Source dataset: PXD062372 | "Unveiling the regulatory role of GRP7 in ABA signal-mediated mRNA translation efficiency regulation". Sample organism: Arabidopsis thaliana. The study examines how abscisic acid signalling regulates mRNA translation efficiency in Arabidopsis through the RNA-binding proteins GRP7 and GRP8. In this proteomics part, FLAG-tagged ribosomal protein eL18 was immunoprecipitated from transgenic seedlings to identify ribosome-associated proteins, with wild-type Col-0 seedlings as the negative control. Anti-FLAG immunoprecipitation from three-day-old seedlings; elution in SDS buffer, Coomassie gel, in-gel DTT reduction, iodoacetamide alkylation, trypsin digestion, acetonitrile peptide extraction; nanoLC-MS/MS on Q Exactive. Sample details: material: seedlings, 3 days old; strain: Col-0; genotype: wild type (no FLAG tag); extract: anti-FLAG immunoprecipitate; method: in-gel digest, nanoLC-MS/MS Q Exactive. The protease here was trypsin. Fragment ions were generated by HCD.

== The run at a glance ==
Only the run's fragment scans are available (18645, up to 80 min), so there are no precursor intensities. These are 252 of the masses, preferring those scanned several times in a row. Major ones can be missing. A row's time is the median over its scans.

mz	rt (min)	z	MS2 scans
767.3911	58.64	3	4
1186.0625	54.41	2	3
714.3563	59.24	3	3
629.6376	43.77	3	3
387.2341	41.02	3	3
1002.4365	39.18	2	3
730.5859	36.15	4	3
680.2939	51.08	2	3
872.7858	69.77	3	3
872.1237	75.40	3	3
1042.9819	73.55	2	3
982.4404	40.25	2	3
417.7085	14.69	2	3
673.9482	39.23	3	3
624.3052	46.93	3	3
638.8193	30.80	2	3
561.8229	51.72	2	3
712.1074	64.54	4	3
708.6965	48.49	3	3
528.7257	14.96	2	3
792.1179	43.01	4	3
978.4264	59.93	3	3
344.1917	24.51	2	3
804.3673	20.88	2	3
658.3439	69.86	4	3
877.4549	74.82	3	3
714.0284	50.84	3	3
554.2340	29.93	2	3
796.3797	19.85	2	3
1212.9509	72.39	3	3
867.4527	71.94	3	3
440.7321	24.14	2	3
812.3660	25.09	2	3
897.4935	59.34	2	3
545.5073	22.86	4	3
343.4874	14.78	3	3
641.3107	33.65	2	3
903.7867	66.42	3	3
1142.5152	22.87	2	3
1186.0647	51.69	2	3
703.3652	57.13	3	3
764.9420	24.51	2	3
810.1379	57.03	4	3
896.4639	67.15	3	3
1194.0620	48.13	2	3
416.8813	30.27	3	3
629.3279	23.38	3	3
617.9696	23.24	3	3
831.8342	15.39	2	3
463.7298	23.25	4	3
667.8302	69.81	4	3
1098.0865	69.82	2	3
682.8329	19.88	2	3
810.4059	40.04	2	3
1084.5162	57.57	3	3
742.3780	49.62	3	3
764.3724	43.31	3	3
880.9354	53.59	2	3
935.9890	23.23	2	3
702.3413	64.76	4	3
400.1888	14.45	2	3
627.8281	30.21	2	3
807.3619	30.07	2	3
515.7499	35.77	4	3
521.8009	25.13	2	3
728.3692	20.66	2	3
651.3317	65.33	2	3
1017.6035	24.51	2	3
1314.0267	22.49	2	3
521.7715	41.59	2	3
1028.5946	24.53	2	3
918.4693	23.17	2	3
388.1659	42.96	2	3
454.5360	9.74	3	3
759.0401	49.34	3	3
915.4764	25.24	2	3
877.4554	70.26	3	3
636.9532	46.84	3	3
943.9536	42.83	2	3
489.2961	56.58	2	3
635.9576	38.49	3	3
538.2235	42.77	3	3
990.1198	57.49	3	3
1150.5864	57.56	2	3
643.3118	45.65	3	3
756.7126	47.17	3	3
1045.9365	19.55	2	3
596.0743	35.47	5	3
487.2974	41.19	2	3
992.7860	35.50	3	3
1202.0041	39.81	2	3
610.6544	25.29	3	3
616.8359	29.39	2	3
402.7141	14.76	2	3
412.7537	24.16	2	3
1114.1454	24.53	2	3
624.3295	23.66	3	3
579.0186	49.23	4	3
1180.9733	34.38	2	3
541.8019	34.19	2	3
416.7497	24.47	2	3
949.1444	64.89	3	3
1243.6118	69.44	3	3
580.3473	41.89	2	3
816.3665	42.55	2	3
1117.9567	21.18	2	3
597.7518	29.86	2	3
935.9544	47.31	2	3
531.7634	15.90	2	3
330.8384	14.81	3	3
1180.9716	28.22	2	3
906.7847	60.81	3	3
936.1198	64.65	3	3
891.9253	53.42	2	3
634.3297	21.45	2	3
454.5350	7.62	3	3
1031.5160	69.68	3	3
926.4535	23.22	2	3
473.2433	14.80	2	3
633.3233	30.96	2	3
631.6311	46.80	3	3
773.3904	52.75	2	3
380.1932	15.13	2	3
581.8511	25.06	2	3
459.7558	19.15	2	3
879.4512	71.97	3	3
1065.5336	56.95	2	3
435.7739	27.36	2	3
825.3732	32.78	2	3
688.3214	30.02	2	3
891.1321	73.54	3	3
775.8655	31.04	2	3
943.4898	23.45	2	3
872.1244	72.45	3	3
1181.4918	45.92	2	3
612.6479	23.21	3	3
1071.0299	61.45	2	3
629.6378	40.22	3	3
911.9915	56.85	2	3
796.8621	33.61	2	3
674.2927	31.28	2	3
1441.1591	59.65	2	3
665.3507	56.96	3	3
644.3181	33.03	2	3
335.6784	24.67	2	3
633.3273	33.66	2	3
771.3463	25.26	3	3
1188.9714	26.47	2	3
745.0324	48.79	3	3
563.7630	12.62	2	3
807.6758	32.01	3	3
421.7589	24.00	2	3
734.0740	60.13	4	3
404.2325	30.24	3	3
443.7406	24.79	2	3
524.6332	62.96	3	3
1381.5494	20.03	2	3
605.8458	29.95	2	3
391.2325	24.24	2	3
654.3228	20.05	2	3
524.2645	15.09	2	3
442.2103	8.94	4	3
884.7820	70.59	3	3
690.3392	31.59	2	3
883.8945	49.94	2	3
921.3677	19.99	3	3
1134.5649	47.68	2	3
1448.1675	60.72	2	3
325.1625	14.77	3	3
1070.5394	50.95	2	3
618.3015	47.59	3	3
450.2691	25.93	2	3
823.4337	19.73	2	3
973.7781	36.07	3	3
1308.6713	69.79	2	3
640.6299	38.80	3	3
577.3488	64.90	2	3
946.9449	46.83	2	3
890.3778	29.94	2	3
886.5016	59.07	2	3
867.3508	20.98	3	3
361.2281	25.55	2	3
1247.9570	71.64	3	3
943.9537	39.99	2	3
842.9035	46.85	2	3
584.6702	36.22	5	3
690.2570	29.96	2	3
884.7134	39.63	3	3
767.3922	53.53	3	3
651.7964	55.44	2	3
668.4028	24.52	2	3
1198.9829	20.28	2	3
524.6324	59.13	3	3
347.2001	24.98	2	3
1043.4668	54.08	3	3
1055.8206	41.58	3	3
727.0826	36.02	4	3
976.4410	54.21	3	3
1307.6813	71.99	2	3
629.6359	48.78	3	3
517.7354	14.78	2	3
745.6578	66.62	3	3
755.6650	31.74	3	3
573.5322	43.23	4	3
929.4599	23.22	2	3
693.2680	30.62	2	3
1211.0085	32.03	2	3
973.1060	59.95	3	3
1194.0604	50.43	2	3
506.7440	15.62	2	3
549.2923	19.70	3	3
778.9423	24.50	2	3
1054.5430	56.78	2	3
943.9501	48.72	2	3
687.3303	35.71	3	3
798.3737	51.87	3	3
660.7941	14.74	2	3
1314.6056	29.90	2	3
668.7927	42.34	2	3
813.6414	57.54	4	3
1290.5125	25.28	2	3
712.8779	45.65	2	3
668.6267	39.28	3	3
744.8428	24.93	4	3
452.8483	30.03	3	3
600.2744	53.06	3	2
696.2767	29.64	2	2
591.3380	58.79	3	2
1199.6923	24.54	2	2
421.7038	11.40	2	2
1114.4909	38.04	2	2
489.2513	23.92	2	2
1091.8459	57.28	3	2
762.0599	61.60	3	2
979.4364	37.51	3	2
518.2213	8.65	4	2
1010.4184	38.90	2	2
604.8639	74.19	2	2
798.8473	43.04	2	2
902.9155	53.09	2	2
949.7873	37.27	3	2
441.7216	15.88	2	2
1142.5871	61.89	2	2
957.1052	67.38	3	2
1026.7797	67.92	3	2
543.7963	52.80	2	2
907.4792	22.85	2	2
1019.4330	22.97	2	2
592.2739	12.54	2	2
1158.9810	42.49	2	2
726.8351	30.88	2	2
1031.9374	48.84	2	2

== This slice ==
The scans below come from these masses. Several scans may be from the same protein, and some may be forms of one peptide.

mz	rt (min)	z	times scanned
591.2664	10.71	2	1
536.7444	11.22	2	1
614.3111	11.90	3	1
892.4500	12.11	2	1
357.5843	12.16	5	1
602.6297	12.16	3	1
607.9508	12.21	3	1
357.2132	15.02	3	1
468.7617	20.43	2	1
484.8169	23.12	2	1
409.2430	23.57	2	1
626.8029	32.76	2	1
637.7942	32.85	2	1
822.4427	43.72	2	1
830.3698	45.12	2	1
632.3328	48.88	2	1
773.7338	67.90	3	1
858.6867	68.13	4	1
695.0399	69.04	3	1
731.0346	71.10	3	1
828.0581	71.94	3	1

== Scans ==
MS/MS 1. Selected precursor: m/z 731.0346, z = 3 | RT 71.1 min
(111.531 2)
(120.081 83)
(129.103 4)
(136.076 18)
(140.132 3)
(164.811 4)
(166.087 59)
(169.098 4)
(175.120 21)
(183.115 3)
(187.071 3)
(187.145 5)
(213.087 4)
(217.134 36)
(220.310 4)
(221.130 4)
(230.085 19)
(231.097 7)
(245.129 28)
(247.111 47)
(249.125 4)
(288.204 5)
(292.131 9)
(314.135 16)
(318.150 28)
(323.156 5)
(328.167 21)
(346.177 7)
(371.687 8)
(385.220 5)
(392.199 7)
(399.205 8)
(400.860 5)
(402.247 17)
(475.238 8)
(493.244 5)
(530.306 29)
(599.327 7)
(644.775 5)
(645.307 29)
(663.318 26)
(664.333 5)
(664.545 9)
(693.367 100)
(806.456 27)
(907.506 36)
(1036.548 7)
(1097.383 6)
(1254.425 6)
Ranked matches:
1. VM[Oxidation]APFTPFFTETLYQNLR (99%)
From: Isoleucine--tRNA ligase, cytoplasmic (At4g10320, F4JLM5)
Ion assignments: 120.081: Imm-F, 136.076: Imm-Y, 169.098: int(AP), 175.120: y1, 183.115: b2-CH4SO, 213.087: int(TE-H2O), 217.134: int(PF-CO), 221.130: int(FT-CO), 231.097: int(TE), 245.129: int(PF), 247.111: b2, 249.125: int(FT), 288.204: y2, 292.131: int(YQ), 318.150: b3, 328.167: int(PFT-H2O), 346.177: int(PFT), 385.220: y3-NH3, 392.199: int(PFF), 402.247: y3, 493.244: int(FTPF), 530.306: y4, 645.307: b6-H2O, 663.318: b6, 693.367: y5, 806.456: y6, 907.506: y7, 1036.548: y8

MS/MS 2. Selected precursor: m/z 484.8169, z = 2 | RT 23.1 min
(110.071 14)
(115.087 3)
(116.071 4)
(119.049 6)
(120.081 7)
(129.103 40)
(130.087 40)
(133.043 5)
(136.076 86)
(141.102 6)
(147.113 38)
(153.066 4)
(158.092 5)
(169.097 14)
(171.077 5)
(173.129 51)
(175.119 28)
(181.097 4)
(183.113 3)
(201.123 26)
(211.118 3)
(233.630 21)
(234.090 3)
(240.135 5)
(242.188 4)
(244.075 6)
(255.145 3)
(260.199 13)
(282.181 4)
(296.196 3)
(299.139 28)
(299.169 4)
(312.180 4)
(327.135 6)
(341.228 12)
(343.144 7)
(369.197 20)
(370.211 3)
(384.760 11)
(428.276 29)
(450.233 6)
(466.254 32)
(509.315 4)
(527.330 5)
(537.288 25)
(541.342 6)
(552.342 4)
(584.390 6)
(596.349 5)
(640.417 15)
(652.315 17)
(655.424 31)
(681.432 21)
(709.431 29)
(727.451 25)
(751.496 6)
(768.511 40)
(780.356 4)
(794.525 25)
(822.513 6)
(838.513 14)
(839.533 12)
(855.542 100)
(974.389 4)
Ranked matches:
1. ISLARPALK (99%)
From: Isoleucine--tRNA ligase, cytoplasmic (At4g10320, F4JLM5)
Ion assignments: 129.103: y1-H2O, 130.087: y1-NH3, 141.102: int(PA-CO), 147.113: y1, 169.097: int(PA), 173.129: a2, 183.113: b2-H2O, 201.123: b2, 242.188: y2-H2O, 260.199: y2, 282.181: int(PAL), 296.196: b3-H2O, 341.228: int(LAR), 384.760: y7^2+, 428.276: y8^2+, 541.342: b5, 584.390: y5, 655.424: y6, 709.431: b7, 751.496: y7-NH3, 768.511: y7, 794.525: a8, 822.513: b8, 838.513: y8-NH3, 855.542: y8

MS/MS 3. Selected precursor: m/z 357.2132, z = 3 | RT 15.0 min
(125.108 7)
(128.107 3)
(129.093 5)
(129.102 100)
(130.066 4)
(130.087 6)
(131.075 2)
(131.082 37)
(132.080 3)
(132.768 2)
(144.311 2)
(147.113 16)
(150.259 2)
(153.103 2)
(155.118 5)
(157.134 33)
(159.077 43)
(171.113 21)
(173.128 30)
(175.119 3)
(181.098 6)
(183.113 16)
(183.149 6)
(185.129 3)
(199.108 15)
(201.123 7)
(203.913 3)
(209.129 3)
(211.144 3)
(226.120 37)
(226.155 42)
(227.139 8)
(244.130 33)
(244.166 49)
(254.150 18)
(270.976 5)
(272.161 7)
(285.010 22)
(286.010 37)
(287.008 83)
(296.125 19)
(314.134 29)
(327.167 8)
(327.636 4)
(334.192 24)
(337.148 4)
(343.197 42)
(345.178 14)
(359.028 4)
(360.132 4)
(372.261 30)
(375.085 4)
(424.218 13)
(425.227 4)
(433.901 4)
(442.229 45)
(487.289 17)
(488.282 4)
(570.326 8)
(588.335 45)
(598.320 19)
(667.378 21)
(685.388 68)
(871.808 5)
Ranked matches:
1. LSALPTDKPK (99%)
From: Isoleucine--tRNA ligase, cytoplasmic (At4g10320, F4JLM5)
Ion assignments: 129.102: y1-H2O, 130.087: y1-NH3, 147.113: y1, 173.128: a2, 183.113: b2-H2O, 201.123: b2, 226.155: y2-H2O, 227.139: y2-NH3, 244.166: y2, 254.150: b3-H2O, 272.161: b3, 296.125: int(PTD-H2O), 314.134: int(PTD), 327.167: int(TDK-H2O), 334.192: y6-H2O^2+, 343.197: y6^2+, 345.178: int(TDK), 372.261: y3, 442.229: int(PTDK), 487.289: y4, 570.326: y5-H2O, 588.335: y5, 667.378: y6-H2O, 685.388: y6

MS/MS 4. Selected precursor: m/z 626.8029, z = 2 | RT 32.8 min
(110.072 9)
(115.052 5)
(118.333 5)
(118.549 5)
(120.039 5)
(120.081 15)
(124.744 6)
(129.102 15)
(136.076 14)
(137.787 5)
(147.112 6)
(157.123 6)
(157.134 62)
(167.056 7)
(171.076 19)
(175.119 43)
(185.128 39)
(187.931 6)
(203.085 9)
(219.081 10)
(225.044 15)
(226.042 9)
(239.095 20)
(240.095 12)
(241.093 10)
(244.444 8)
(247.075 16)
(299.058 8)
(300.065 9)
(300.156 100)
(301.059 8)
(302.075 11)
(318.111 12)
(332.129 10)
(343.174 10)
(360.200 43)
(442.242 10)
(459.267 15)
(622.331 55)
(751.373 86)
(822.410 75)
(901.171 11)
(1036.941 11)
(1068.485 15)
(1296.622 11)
Ranked matches:
1. LADMAEYVGQR (99%)
From: Oleosin 5 (At3g01570, Q9SS98)
Ion assignments: 136.076: Imm-Y, 157.134: a2, 175.119: y1, 185.128: b2, 203.085: int(MA), 219.081: int(DM-CO), 247.075: int(DM), 300.156: b3, 318.111: int(ADM), 332.129: int(MAE), 343.174: y3-NH3, 360.200: y3, 442.242: y4-NH3, 459.267: y4, 622.331: y5, 751.373: y6, 822.410: y7, 1068.485: y9

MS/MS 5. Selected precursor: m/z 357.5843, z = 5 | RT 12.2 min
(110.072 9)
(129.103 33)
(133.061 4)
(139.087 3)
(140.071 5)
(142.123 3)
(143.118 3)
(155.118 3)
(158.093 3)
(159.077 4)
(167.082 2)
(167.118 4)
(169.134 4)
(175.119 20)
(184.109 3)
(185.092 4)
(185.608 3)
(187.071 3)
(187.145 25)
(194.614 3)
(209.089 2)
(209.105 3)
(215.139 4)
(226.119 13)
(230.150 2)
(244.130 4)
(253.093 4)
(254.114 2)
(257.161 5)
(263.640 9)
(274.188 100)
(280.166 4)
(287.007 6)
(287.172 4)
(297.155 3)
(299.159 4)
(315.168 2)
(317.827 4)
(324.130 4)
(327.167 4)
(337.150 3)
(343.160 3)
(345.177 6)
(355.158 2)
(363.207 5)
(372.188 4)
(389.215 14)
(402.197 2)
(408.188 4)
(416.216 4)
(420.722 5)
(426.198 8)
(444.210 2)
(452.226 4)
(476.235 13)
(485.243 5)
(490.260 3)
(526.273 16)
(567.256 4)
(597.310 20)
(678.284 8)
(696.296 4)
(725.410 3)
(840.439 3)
Ranked matches:
1. TKDAGQTIEDKAHDVR (99%)
From: Oleosin 5 (At3g01570, Q9SS98)
Ion assignments: 110.072: Imm-H, 158.093: y1-NH3, 159.077: int(DA-CO), 175.119: y1, 187.071: int(DA), 187.145: int(TI-CO), 209.105: int(AH), 215.139: int(TI), 230.150: b2, 244.130: int(KD), 253.093: int(HD), 257.161: y2-NH3, 263.640: y4^2+, 274.188: y2, 299.159: y5^2+, 315.168: int(KDA), 324.130: int(AHD), 327.167: b3-H2O, 343.160: b7-NH3^2+, 345.177: b3, 363.207: y6^2+, 372.188: y3-NH3, 389.215: y3, 416.216: b4, 420.722: y7^2+, 444.210: int(EDKA), 452.226: int(DKAH), 476.235: y8-H2O^2+, 485.243: y8^2+, 526.273: y4, 597.310: y5, 725.410: y6, 840.439: y7

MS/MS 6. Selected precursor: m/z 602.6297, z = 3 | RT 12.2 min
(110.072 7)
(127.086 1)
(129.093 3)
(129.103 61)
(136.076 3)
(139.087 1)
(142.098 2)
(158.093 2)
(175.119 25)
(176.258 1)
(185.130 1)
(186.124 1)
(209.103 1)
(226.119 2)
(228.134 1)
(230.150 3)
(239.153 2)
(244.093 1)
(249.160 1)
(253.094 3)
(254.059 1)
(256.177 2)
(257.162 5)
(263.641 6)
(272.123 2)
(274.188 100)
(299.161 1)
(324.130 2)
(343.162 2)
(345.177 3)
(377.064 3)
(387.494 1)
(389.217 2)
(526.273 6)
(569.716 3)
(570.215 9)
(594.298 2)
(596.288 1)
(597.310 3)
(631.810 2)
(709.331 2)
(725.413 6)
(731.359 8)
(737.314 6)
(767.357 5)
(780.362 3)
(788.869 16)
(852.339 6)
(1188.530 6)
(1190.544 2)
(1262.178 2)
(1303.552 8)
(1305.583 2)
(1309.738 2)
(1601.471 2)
Compared with scan 5, the neutral mass is about 21.98 Da heavier. The peaks in common include scan 5's y1, y2, y3, y4, y4^2+, y5, y5^2+ and y6.
Ranked matches:
1. TKDAGQTIEDKAHDVR with a sodium ion in place of a proton (+21.982 Da) (unlocalised) (90%)
From: Oleosin 5 (At3g01570, Q9SS98)
Ion assignments: 110.072: Imm-H, 158.093: y1-NH3, 175.119: y1, 209.103: int(AH), 230.150: b2, 244.093: int(DAG), 253.094: int(HD), 256.177: y2-H2O, 257.162: y2-NH3, 263.641: y4^2+, 274.188: y2, 299.161: y5^2+, 324.130: int(AHD), 343.162: b7-NH3^2+, 345.177: b3, 389.217: y3, 526.273: y4, 594.298: y10-H2O^2+, 596.288: b11-H2O^2+, 597.310: y5, 631.810: b12-H2O^2+, 709.331: b13^2+, 725.413: y6, 731.359: y13^2+, 780.362: y14-NH3^2+, 788.869: y14^2+

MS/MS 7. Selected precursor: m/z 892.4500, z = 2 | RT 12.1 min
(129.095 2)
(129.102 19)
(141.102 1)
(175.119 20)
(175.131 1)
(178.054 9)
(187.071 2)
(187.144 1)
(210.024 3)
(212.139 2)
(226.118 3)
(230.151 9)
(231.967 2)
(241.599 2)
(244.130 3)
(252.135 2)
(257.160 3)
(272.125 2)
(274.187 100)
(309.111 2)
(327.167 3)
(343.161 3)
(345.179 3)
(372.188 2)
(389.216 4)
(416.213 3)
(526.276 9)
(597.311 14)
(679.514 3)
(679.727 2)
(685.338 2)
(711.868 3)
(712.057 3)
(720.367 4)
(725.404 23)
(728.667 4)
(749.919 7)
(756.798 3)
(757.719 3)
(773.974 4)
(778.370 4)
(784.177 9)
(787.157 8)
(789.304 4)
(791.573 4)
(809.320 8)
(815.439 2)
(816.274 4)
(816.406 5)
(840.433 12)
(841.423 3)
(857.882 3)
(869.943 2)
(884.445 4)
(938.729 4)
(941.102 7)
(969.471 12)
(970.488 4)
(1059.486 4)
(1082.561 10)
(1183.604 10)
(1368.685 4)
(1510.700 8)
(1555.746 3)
Same neutral mass as scan 5, in a different charge state and at about the same time. Recurring here: scan 5's b4, y1, y2, y3, y4, y5, y6 and y7.
Ranked matches:
1. TKDAGQTIEDKAHDVR (98%)
From: Oleosin 5 (At3g01570, Q9SS98)
Ion assignments: 175.119: y1, 187.071: int(DA), 212.139: b2-H2O, 230.151: b2, 244.130: int(KD), 257.160: y2-NH3, 274.187: y2, 327.167: b3-H2O, 345.179: b3, 372.188: y3-NH3, 389.216: y3, 416.213: b4, 526.276: y4, 597.311: y5, 720.367: y13^2+, 725.404: y6, 815.439: b8, 840.433: y7, 969.471: y8, 1059.486: b10, 1082.561: y9, 1183.604: y10, 1368.685: y12, 1510.700: b14

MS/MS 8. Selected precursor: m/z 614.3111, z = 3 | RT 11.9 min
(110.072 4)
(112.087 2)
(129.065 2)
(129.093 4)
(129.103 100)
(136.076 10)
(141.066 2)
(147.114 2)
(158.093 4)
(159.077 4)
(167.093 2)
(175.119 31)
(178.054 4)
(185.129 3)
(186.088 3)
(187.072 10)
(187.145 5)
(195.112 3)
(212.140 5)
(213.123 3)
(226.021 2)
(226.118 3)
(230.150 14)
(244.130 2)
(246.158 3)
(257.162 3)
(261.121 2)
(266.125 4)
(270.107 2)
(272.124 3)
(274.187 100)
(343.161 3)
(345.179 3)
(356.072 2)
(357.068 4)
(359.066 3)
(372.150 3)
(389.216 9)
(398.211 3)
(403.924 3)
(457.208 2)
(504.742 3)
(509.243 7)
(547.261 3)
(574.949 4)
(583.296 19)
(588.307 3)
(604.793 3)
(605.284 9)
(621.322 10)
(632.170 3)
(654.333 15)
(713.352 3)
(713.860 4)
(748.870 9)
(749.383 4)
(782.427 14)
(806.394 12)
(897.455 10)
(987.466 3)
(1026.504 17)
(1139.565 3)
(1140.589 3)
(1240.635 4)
Relative to scan 7, this peptide measures about 57.03 Da heavier. Recurring here: scan 7's b2, b3, y1, y2 and y3. Shifted by that mass: that scan's y4 to 583.296, y5 to 654.333, y6 to 782.427, y7 to 897.455, y8 to 1026.504.
Ranked matches:
1. TKDAGQTIEDKAH[Carbamidomethyl]DVR (85%)
From: Oleosin 5 (At3g01570, Q9SS98)
Ion assignments: 110.072: Imm-H, 112.087: Imm-R-NH3, 129.065: int(AG), 158.093: y1-NH3, 159.077: int(DA-CO), 175.119: y1, 186.088: int(GQ), 187.072: int(DA), 195.112: y3^2+, 212.140: b2-H2O, 213.123: b2-NH3, 230.150: b2, 244.130: int(KD), 257.162: y2-NH3, 266.125: int(AH[Carbamidomethyl]), 274.187: y2, 343.161: b7-NH3^2+, 345.179: b3, 372.150: int(DAGQ), 389.216: y3, 398.211: b4-H2O, 504.742: y8-H2O^2+, 583.296: y4, 654.333: y5, 713.352: y12^2+, 713.860: y12^2+ isotope, 748.870: y13^2+, 782.427: y6, 806.394: y14^2+, 897.455: y7, 1026.504: y8, 1139.565: y9, 1240.635: y10

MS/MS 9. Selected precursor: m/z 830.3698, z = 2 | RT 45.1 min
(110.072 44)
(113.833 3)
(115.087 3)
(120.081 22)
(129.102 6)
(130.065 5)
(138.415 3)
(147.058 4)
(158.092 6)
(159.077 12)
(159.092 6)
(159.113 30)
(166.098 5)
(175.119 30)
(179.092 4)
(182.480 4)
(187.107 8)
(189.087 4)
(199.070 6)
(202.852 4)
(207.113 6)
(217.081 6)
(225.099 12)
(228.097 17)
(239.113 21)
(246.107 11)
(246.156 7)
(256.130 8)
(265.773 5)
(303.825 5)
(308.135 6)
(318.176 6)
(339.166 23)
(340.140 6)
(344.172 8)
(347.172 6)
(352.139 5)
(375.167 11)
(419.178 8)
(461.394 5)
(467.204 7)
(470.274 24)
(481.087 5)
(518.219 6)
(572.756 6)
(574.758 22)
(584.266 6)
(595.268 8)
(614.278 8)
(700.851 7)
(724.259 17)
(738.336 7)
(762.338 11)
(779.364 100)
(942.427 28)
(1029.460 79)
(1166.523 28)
Ranked matches:
1. TGSFTHSYPFC[Propionamide]WR (75%)
From: Isoleucine--tRNA ligase, cytoplasmic (At4g10320, F4JLM5), if the peptide is right
Ion assignments: 110.072: Imm-H, 120.081: Imm-F, 158.092: y1-NH3, 159.077: b2, 159.092: Imm-W, 175.119: y1, 225.099: int(HS), 228.097: b3-H2O, 239.113: int(TH), 246.107: b3, 344.172: y2-NH3, 375.167: b4-H2O, 419.178: int(PFC[Propionamide]), 518.219: y3-NH3, 574.758: y8-H2O^2+, 762.338: y5-NH3, 779.364: y5, 942.427: y6, 1029.460: y7, 1166.523: y8

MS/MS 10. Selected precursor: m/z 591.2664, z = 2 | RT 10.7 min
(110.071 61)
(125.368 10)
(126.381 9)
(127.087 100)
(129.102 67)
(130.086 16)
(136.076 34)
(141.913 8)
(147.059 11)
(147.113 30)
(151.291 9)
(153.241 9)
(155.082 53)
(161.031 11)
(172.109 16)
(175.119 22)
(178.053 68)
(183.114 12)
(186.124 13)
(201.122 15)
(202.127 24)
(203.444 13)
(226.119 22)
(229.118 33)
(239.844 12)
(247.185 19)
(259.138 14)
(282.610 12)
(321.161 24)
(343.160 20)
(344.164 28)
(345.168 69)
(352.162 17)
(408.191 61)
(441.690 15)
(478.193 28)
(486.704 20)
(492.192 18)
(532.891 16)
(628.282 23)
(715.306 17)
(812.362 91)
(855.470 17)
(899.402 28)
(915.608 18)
Ranked matches:
1. GPQSPSGYSC[Propionamide]K (90%)
From: Germin-like protein subfamily 3 member 3 (GER3, P94072)
Ion assignments: 127.087: a2, 129.102: y1-H2O, 130.086: y1-NH3, 136.076: Imm-Y, 147.113: y1, 155.082: b2, 226.119: int(PQ), 321.161: y2, 352.162: b4-H2O, 408.191: y3, 441.690: y8-NH3^2+, 628.282: y5, 715.306: y6, 812.362: y7, 899.402: y8

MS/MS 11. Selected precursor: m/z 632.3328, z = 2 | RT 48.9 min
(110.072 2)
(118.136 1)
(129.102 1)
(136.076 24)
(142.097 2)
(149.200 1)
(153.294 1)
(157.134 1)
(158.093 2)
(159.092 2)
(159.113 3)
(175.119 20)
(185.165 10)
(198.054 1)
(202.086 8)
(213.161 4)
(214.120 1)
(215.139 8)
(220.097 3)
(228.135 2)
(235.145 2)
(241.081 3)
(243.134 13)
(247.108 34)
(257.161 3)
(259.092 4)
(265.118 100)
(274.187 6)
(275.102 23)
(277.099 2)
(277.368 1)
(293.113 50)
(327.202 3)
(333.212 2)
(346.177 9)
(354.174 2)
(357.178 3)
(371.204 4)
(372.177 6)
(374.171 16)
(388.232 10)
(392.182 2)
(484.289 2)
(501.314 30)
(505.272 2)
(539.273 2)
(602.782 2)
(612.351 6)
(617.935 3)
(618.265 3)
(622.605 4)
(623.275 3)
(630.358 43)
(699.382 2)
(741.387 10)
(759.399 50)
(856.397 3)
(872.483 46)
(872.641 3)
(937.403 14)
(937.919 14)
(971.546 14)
Ranked matches:
1. EYVLEELNVR (99%)
From: Isoleucine--tRNA ligase, cytoplasmic (At4g10320, F4JLM5)
Ion assignments: 136.076: Imm-Y, 158.093: y1-NH3, 175.119: y1, 185.165: int(VL-CO), 213.161: int(VL), 214.120: int(NV), 215.139: int(LE-CO), 228.135: int(LN), 241.081: int(EE-H2O), 243.134: int(LE), 257.161: y2-NH3, 259.092: int(EE), 265.118: a2, 274.187: y2, 275.102: b2-H2O, 293.113: b2, 327.202: int(LNV), 357.178: int(ELN), 371.204: y3-NH3, 372.177: int(LEE), 374.171: b3-H2O, 388.232: y3, 392.182: b3, 484.289: y4-NH3, 501.314: y4, 612.351: y5-H2O, 630.358: y5, 741.387: y6-H2O, 759.399: y6, 872.483: y7, 971.546: y8

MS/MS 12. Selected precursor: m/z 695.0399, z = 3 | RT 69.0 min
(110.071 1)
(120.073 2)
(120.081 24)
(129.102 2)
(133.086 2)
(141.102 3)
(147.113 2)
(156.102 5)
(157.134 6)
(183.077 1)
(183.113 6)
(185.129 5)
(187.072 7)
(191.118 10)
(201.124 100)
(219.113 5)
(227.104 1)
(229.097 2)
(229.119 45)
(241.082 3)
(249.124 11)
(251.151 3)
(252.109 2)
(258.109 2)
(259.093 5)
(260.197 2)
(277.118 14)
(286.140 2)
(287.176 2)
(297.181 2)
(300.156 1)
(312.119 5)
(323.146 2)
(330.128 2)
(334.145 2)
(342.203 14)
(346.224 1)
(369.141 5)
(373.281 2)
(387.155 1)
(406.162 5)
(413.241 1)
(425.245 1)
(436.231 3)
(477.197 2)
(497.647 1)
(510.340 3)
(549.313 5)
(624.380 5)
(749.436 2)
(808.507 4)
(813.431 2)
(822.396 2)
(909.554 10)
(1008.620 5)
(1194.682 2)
Ranked matches:
1. DILAFEEAGEVTIANHLLK (99%)
From: Isoleucine--tRNA ligase, cytoplasmic (At4g10320, F4JLM5)
Ion assignments: 110.071: Imm-H, 120.081: Imm-F, 129.102: y1-H2O, 147.113: y1, 157.134: int(LA-CO), 185.129: int(LA), 187.072: int(GE), 191.118: int(AF-CO), 201.124: a2, 219.113: int(AF), 229.119: b2, 241.082: int(EE-H2O), 249.124: int(FE-CO), 251.151: int(HL), 252.109: int(NH), 258.109: int(EAG), 259.093: int(EE), 260.197: y2, 277.118: int(FE), 286.140: int(GEV), 312.119: int(EEA-H2O), 323.146: int(ANH), 330.128: int(EEA), 342.203: b3, 373.281: y3, 406.162: int(FEE), 413.241: b4, 436.231: int(IANH), 477.197: int(AFEE), 510.340: y4, 624.380: y5, 808.507: y7, 909.554: y8, 1008.620: y9, 1194.682: y11

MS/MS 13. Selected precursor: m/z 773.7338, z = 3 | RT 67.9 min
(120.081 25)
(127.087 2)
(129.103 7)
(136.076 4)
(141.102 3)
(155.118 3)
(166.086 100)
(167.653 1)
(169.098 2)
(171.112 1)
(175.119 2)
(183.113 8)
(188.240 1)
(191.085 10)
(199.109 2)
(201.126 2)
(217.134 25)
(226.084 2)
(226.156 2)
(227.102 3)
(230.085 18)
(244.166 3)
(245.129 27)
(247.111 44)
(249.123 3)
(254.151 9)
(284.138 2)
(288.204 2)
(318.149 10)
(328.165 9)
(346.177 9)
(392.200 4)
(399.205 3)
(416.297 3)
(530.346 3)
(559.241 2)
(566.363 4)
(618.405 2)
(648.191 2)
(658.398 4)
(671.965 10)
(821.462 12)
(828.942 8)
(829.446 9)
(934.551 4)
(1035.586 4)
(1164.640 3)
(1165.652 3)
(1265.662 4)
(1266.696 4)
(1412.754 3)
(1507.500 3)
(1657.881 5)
Against scan 1, this peptide measures about 128.10 Da heavier. Recurring here: scan 1's b2 and b3. Shifted by that mass: scan 1's y2 to 416.297 (y3 here), y3 to 530.346 (y4 here), y4 to 658.398 (y5 here), y5 to 821.462 (y6 here), y6 to 934.551 (y7 here).
Ranked matches:
1. VM[Oxidation]APFTPFFTETLYQNLRK (99%)
From: Isoleucine--tRNA ligase, cytoplasmic (At4g10320, F4JLM5)
Ion assignments: 120.081: Imm-F, 129.103: y1-H2O, 136.076: Imm-Y, 183.113: b2-CH4SO, 247.111: b2, 254.151: b3-CH4SO, 318.149: b3, 328.165: int(PFT-H2O), 346.177: int(PFT), 392.200: int(PFF), 416.297: y3, 530.346: y4, 658.398: y5, 821.462: y6, 828.942: y13^2+, 829.446: y13^2+ isotope, 934.551: y7, 1035.586: y8, 1164.640: y9, 1165.652: y9 isotope, 1412.754: y11

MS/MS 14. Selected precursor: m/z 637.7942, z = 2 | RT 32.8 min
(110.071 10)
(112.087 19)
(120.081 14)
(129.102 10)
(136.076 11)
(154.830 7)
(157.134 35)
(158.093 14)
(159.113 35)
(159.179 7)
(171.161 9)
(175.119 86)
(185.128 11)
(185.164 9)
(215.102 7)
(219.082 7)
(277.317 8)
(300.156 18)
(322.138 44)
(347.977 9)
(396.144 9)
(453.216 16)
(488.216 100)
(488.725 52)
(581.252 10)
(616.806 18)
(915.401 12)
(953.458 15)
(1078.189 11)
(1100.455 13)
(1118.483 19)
Relative to scan 4, this peptide measures about 21.98 Da heavier. Recurring here: that scan's b2 and y1. Shifted by that mass: that scan's b3 to 322.138.
Ranked matches:
1. LADMAEYVGQR with a sodium ion in place of a proton (+21.982 Da) (unlocalised) (90%)
From: Oleosin 5 (At3g01570, Q9SS98)
Ion assignments: 112.087: Imm-R-NH3, 136.076: Imm-Y, 157.134: a2, 158.093: y1-NH3, 175.119: y1, 185.128: b2, 322.138: b3, 581.252: y10^2+, 915.401: b8, 953.458: y8, 1100.455: b10

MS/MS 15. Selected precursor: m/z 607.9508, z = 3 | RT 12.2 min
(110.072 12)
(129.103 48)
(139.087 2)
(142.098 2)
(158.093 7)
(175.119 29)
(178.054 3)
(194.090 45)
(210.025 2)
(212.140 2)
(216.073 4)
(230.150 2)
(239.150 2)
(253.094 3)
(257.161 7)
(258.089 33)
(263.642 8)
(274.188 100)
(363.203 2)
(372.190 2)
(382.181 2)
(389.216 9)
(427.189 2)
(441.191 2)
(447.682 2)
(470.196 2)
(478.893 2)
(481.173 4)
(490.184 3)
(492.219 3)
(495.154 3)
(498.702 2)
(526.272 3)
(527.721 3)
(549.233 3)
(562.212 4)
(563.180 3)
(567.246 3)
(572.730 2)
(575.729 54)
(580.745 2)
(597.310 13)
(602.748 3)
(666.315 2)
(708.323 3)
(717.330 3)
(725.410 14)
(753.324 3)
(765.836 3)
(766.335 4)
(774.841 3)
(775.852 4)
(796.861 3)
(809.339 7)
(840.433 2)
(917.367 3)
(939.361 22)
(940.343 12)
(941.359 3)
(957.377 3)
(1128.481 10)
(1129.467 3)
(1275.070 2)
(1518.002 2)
Compared with scan 8, the neutral mass is about 19.08 Da lighter. The peaks in common include that scan's b2, y1, y2 and y3. Moved by the same mass, divided by the ion's charge: scan 8's y14^2+ to 796.861.
Ranked matches:
1. TKDAGQTIEDKAHDVR and a calcium ion in place of two protons (+37.947 Da), position not fixed by the fragments (90%)
From: Oleosin 5 (At3g01570, Q9SS98)
Ion assignments: 110.072: Imm-H, 158.093: y1-NH3, 175.119: y1, 212.140: b2-H2O, 230.150: b2, 253.094: int(HD), 257.161: y2-NH3, 263.642: y4^2+, 274.188: y2, 363.203: y6^2+, 372.190: y3-NH3, 389.216: y3, 427.189: b8^2+, 526.272: y4, 549.233: b10^2+, 597.310: y5, 708.323: b13-H2O^2+, 717.330: b13^2+, 725.410: y6, 765.836: b14-H2O^2+, 766.335: b14-NH3^2+, 774.841: b14^2+, 796.861: y14^2+, 840.433: y7

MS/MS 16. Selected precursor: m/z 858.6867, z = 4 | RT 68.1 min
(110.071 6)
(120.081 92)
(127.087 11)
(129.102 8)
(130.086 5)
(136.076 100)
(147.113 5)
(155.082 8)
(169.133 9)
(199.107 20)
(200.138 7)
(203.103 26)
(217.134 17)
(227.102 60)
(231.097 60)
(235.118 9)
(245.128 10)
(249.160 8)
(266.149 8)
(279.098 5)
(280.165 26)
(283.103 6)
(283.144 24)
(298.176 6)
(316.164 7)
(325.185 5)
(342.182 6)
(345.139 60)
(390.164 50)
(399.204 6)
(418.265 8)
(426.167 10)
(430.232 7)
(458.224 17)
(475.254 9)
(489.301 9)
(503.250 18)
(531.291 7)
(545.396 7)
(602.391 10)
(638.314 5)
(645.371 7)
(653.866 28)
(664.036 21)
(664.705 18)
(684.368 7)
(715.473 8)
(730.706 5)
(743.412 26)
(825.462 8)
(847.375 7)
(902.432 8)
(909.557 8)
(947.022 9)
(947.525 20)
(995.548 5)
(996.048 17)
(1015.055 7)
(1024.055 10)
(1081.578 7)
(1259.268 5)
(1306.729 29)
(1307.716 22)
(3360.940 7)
Ranked matches:
1. TENLPEYIFYDGPPFATGLPHYGHILAGTIK (99%)
From: Isoleucine--tRNA ligase, cytoplasmic (At4g10320, F4JLM5)
Ion assignments: 110.071: Imm-H, 120.081: Imm-F, 127.087: int(GP-CO), 129.102: y1-H2O, 130.086: y1-NH3, 136.076: Imm-Y, 147.113: y1, 155.082: int(GP), 199.107: int(PE-CO), 203.103: a2, 217.134: int(PF-CO), 227.102: int(PE), 231.097: b2, 235.118: int(PH), 245.128: int(PF), 279.098: int(YD), 316.164: int(PFA), 325.185: int(NLP), 342.182: int(PPF), 345.139: b3, 390.164: int(PEY), 399.204: int(GPPF), 418.265: y4, 426.167: int(FYD), 430.232: a4, 458.224: b4, 489.301: y5, 503.250: int(LPEY), 602.391: y6, 653.866: y12^2+, 664.036: y19^3+, 715.473: y7, 847.375: b7, 909.557: y9, 947.022: y18^2+, 947.525: y18^2+ isotope, 995.548: y19^2+, 1015.055: y20-H2O^2+, 1024.055: y20^2+, 1081.578: y21^2+, 1306.729: y12

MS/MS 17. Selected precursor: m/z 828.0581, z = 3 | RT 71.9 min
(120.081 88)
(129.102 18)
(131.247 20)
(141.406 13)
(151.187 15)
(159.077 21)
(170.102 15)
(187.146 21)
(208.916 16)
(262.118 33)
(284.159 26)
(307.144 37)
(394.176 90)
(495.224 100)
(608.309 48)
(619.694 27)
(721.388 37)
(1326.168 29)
Ranked matches:
1. TGEDDC[Carbamidomethyl]HTALSTLFNVLLTSC[Carbamidomethyl]K (90%)
From: Isoleucine--tRNA ligase, cytoplasmic (At4g10320, F4JLM5)
Ion assignments: 120.081: Imm-F, 129.102: y1-H2O, 159.077: b2, 262.118: int(FN), 307.144: y2, 394.176: y3, 495.224: y4, 608.309: y5, 721.388: y6

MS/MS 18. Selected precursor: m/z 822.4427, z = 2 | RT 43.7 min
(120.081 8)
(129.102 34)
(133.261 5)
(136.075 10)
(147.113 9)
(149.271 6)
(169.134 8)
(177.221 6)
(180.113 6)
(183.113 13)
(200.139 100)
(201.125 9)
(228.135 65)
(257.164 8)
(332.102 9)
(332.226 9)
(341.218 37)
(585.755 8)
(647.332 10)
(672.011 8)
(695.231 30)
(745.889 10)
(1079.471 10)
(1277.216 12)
Ranked matches:
1. NLIC[Carbamidomethyl]NGLVLAEDGKK (90%)
From: Isoleucine--tRNA ligase, cytoplasmic (At4g10320, F4JLM5)
Ion assignments: 129.102: y1-H2O, 147.113: y1, 200.139: a2, 228.135: b2, 332.102: int(C[Carbamidomethyl]NG), 332.226: y3, 341.218: b3, 647.332: y6

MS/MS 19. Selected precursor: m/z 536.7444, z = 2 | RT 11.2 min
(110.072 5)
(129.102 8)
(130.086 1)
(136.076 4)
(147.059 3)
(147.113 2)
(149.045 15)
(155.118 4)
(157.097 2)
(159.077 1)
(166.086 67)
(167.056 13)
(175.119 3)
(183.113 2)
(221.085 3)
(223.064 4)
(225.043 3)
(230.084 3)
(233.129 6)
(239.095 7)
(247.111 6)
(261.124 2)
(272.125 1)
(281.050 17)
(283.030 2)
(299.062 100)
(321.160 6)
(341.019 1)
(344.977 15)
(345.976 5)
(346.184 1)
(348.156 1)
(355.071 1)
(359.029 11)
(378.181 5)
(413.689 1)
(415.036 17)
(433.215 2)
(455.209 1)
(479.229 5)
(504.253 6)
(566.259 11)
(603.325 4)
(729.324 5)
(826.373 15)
Ranked matches:
1. VM[Oxidation]PYSTGC[Propionamide]K (90%)
From: Isoleucine--tRNA ligase, cytoplasmic (At4g10320, F4JLM5)
Ion assignments: 129.102: y1-H2O, 130.086: y1-NH3, 136.076: Imm-Y, 147.113: y1, 183.113: b2-CH4SO, 247.111: b2, 321.160: y2, 378.181: y3, 413.689: y7^2+, 479.229: y4, 566.259: y5, 729.324: y6, 826.373: y7

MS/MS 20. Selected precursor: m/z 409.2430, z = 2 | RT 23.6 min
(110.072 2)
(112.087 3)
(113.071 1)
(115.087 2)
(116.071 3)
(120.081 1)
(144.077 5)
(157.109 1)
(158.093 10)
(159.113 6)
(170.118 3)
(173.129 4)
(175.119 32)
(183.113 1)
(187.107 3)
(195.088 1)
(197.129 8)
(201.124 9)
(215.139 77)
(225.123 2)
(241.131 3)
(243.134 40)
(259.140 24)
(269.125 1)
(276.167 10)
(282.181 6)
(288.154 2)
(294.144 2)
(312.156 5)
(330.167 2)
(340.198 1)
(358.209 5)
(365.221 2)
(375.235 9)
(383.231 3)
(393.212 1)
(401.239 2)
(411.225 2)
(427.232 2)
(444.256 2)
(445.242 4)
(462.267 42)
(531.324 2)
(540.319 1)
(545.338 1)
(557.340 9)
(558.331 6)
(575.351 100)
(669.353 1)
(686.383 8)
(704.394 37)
Ranked matches:
1. IELSVTR (99%)
From: Isoleucine--tRNA ligase, cytoplasmic (At4g10320, F4JLM5)
Ion assignments: 112.087: Imm-R-NH3, 157.109: y1-H2O, 158.093: y1-NH3, 159.113: int(SV-CO), 173.129: int(LS-CO), 175.119: y1, 183.113: int(LS-H2O), 187.107: int(SV), 201.124: int(LS), 215.139: a2, 225.123: b2-H2O, 243.134: b2, 259.140: y2-NH3, 276.167: y2, 288.154: int(SVT), 312.156: int(ELS-H2O), 330.167: int(ELS), 358.209: y3-NH3, 375.235: y3, 401.239: int(LSVT), 444.256: y4-H2O, 445.242: y4-NH3, 462.267: y4, 557.340: y5-H2O, 575.351: y5, 686.383: y6-H2O, 704.394: y6

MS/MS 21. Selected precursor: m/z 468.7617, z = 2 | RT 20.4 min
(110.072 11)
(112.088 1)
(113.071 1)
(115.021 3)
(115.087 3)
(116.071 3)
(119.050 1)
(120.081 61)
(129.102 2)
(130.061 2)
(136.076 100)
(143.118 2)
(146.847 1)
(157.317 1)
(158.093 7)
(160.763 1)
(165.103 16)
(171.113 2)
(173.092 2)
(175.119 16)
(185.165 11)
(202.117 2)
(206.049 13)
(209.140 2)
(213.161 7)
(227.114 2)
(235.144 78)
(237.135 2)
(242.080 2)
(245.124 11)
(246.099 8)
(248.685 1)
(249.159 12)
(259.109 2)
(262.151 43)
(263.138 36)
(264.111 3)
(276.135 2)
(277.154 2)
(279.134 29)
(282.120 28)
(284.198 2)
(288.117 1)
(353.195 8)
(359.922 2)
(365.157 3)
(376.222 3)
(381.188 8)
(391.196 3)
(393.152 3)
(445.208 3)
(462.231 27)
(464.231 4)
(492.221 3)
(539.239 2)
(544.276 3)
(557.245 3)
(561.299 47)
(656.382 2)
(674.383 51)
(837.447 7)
Ranked matches:
1. VYIVAESR (99%)
From: Isoleucine--tRNA ligase, cytoplasmic (At4g10320, F4JLM5)
Ion assignments: 112.088: Imm-R-NH3, 136.076: Imm-Y, 143.118: int(VA-CO), 158.093: y1-NH3, 171.113: int(VA), 175.119: y1, 185.165: int(IV-CO), 213.161: int(IV), 235.144: a2, 249.159: int(YI-CO), 262.151: y2, 263.138: b2, 277.154: int(YI), 284.198: int(IVA), 288.117: int(AES), 376.222: b3, 391.196: y3, 445.208: y4-NH3, 462.231: y4, 544.276: y5-NH3, 561.299: y5, 674.383: y6, 837.447: y7

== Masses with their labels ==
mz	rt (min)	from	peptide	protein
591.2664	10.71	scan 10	GPQSPSGYSC[Propionamide]K	GER3
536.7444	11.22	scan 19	VM[Oxidation]PYSTGC[Propionamide]K	At4g10320
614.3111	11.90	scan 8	TKDAGQTIEDKAH[Carbamidomethyl]DVR	At3g01570
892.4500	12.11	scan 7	TKDAGQTIEDKAHDVR	At3g01570
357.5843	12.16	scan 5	TKDAGQTIEDKAHDVR	At3g01570
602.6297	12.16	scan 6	TKDAGQTIEDKAHDVR with a sodium ion in place of a proton (+21.982 Da); the site is not settled	At3g01570
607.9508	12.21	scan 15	TKDAGQTIEDKAHDVR plus a calcium ion in place of two protons (+37.947 Da), site not determined	At3g01570
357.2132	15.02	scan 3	LSALPTDKPK	At4g10320
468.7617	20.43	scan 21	VYIVAESR	At4g10320
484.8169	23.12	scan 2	ISLARPALK	At4g10320
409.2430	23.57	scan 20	IELSVTR	At4g10320
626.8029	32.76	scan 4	LADMAEYVGQR	At3g01570
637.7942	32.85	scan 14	LADMAEYVGQR + a sodium ion in place of a proton (+21.982 Da) (site open)	At3g01570
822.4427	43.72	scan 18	NLIC[Carbamidomethyl]NGLVLAEDGKK	At4g10320
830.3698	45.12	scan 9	TGSFTHSYPFC[Propionamide]WR (uncertain)	At4g10320, if the peptide is right
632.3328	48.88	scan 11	EYVLEELNVR	At4g10320
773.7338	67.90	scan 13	VM[Oxidation]APFTPFFTETLYQNLRK	At4g10320
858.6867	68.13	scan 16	TENLPEYIFYDGPPFATGLPHYGHILAGTIK	At4g10320
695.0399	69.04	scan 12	DILAFEEAGEVTIANHLLK	At4g10320
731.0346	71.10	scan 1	VM[Oxidation]APFTPFFTETLYQNLR	At4g10320
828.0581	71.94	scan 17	TGEDDC[Carbamidomethyl]HTALSTLFNVLLTSC[Carbamidomethyl]K	At4g10320

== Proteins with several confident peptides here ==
- Scans 1, 2, 3, 11, 12, 13, 16, 17, 18, 19, 20 and 21: 12 peptides of Isoleucine--tRNA ligase, cytoplasmic (At4g10320, F4JLM5). These scans cover residues 36-66, 179-187, 257-274, 618-632, 778-818, 843-849, 894-903, 948-966 and 1106-1114 of its 1190 residues. Scan 9 may belong here too.
- Scans 4, 5, 6, 7, 8, 14 and 15: 2 peptides of Oleosin 5 (At3g01570, Q9SS98). These scans cover residues 132-158 of its 183 residues.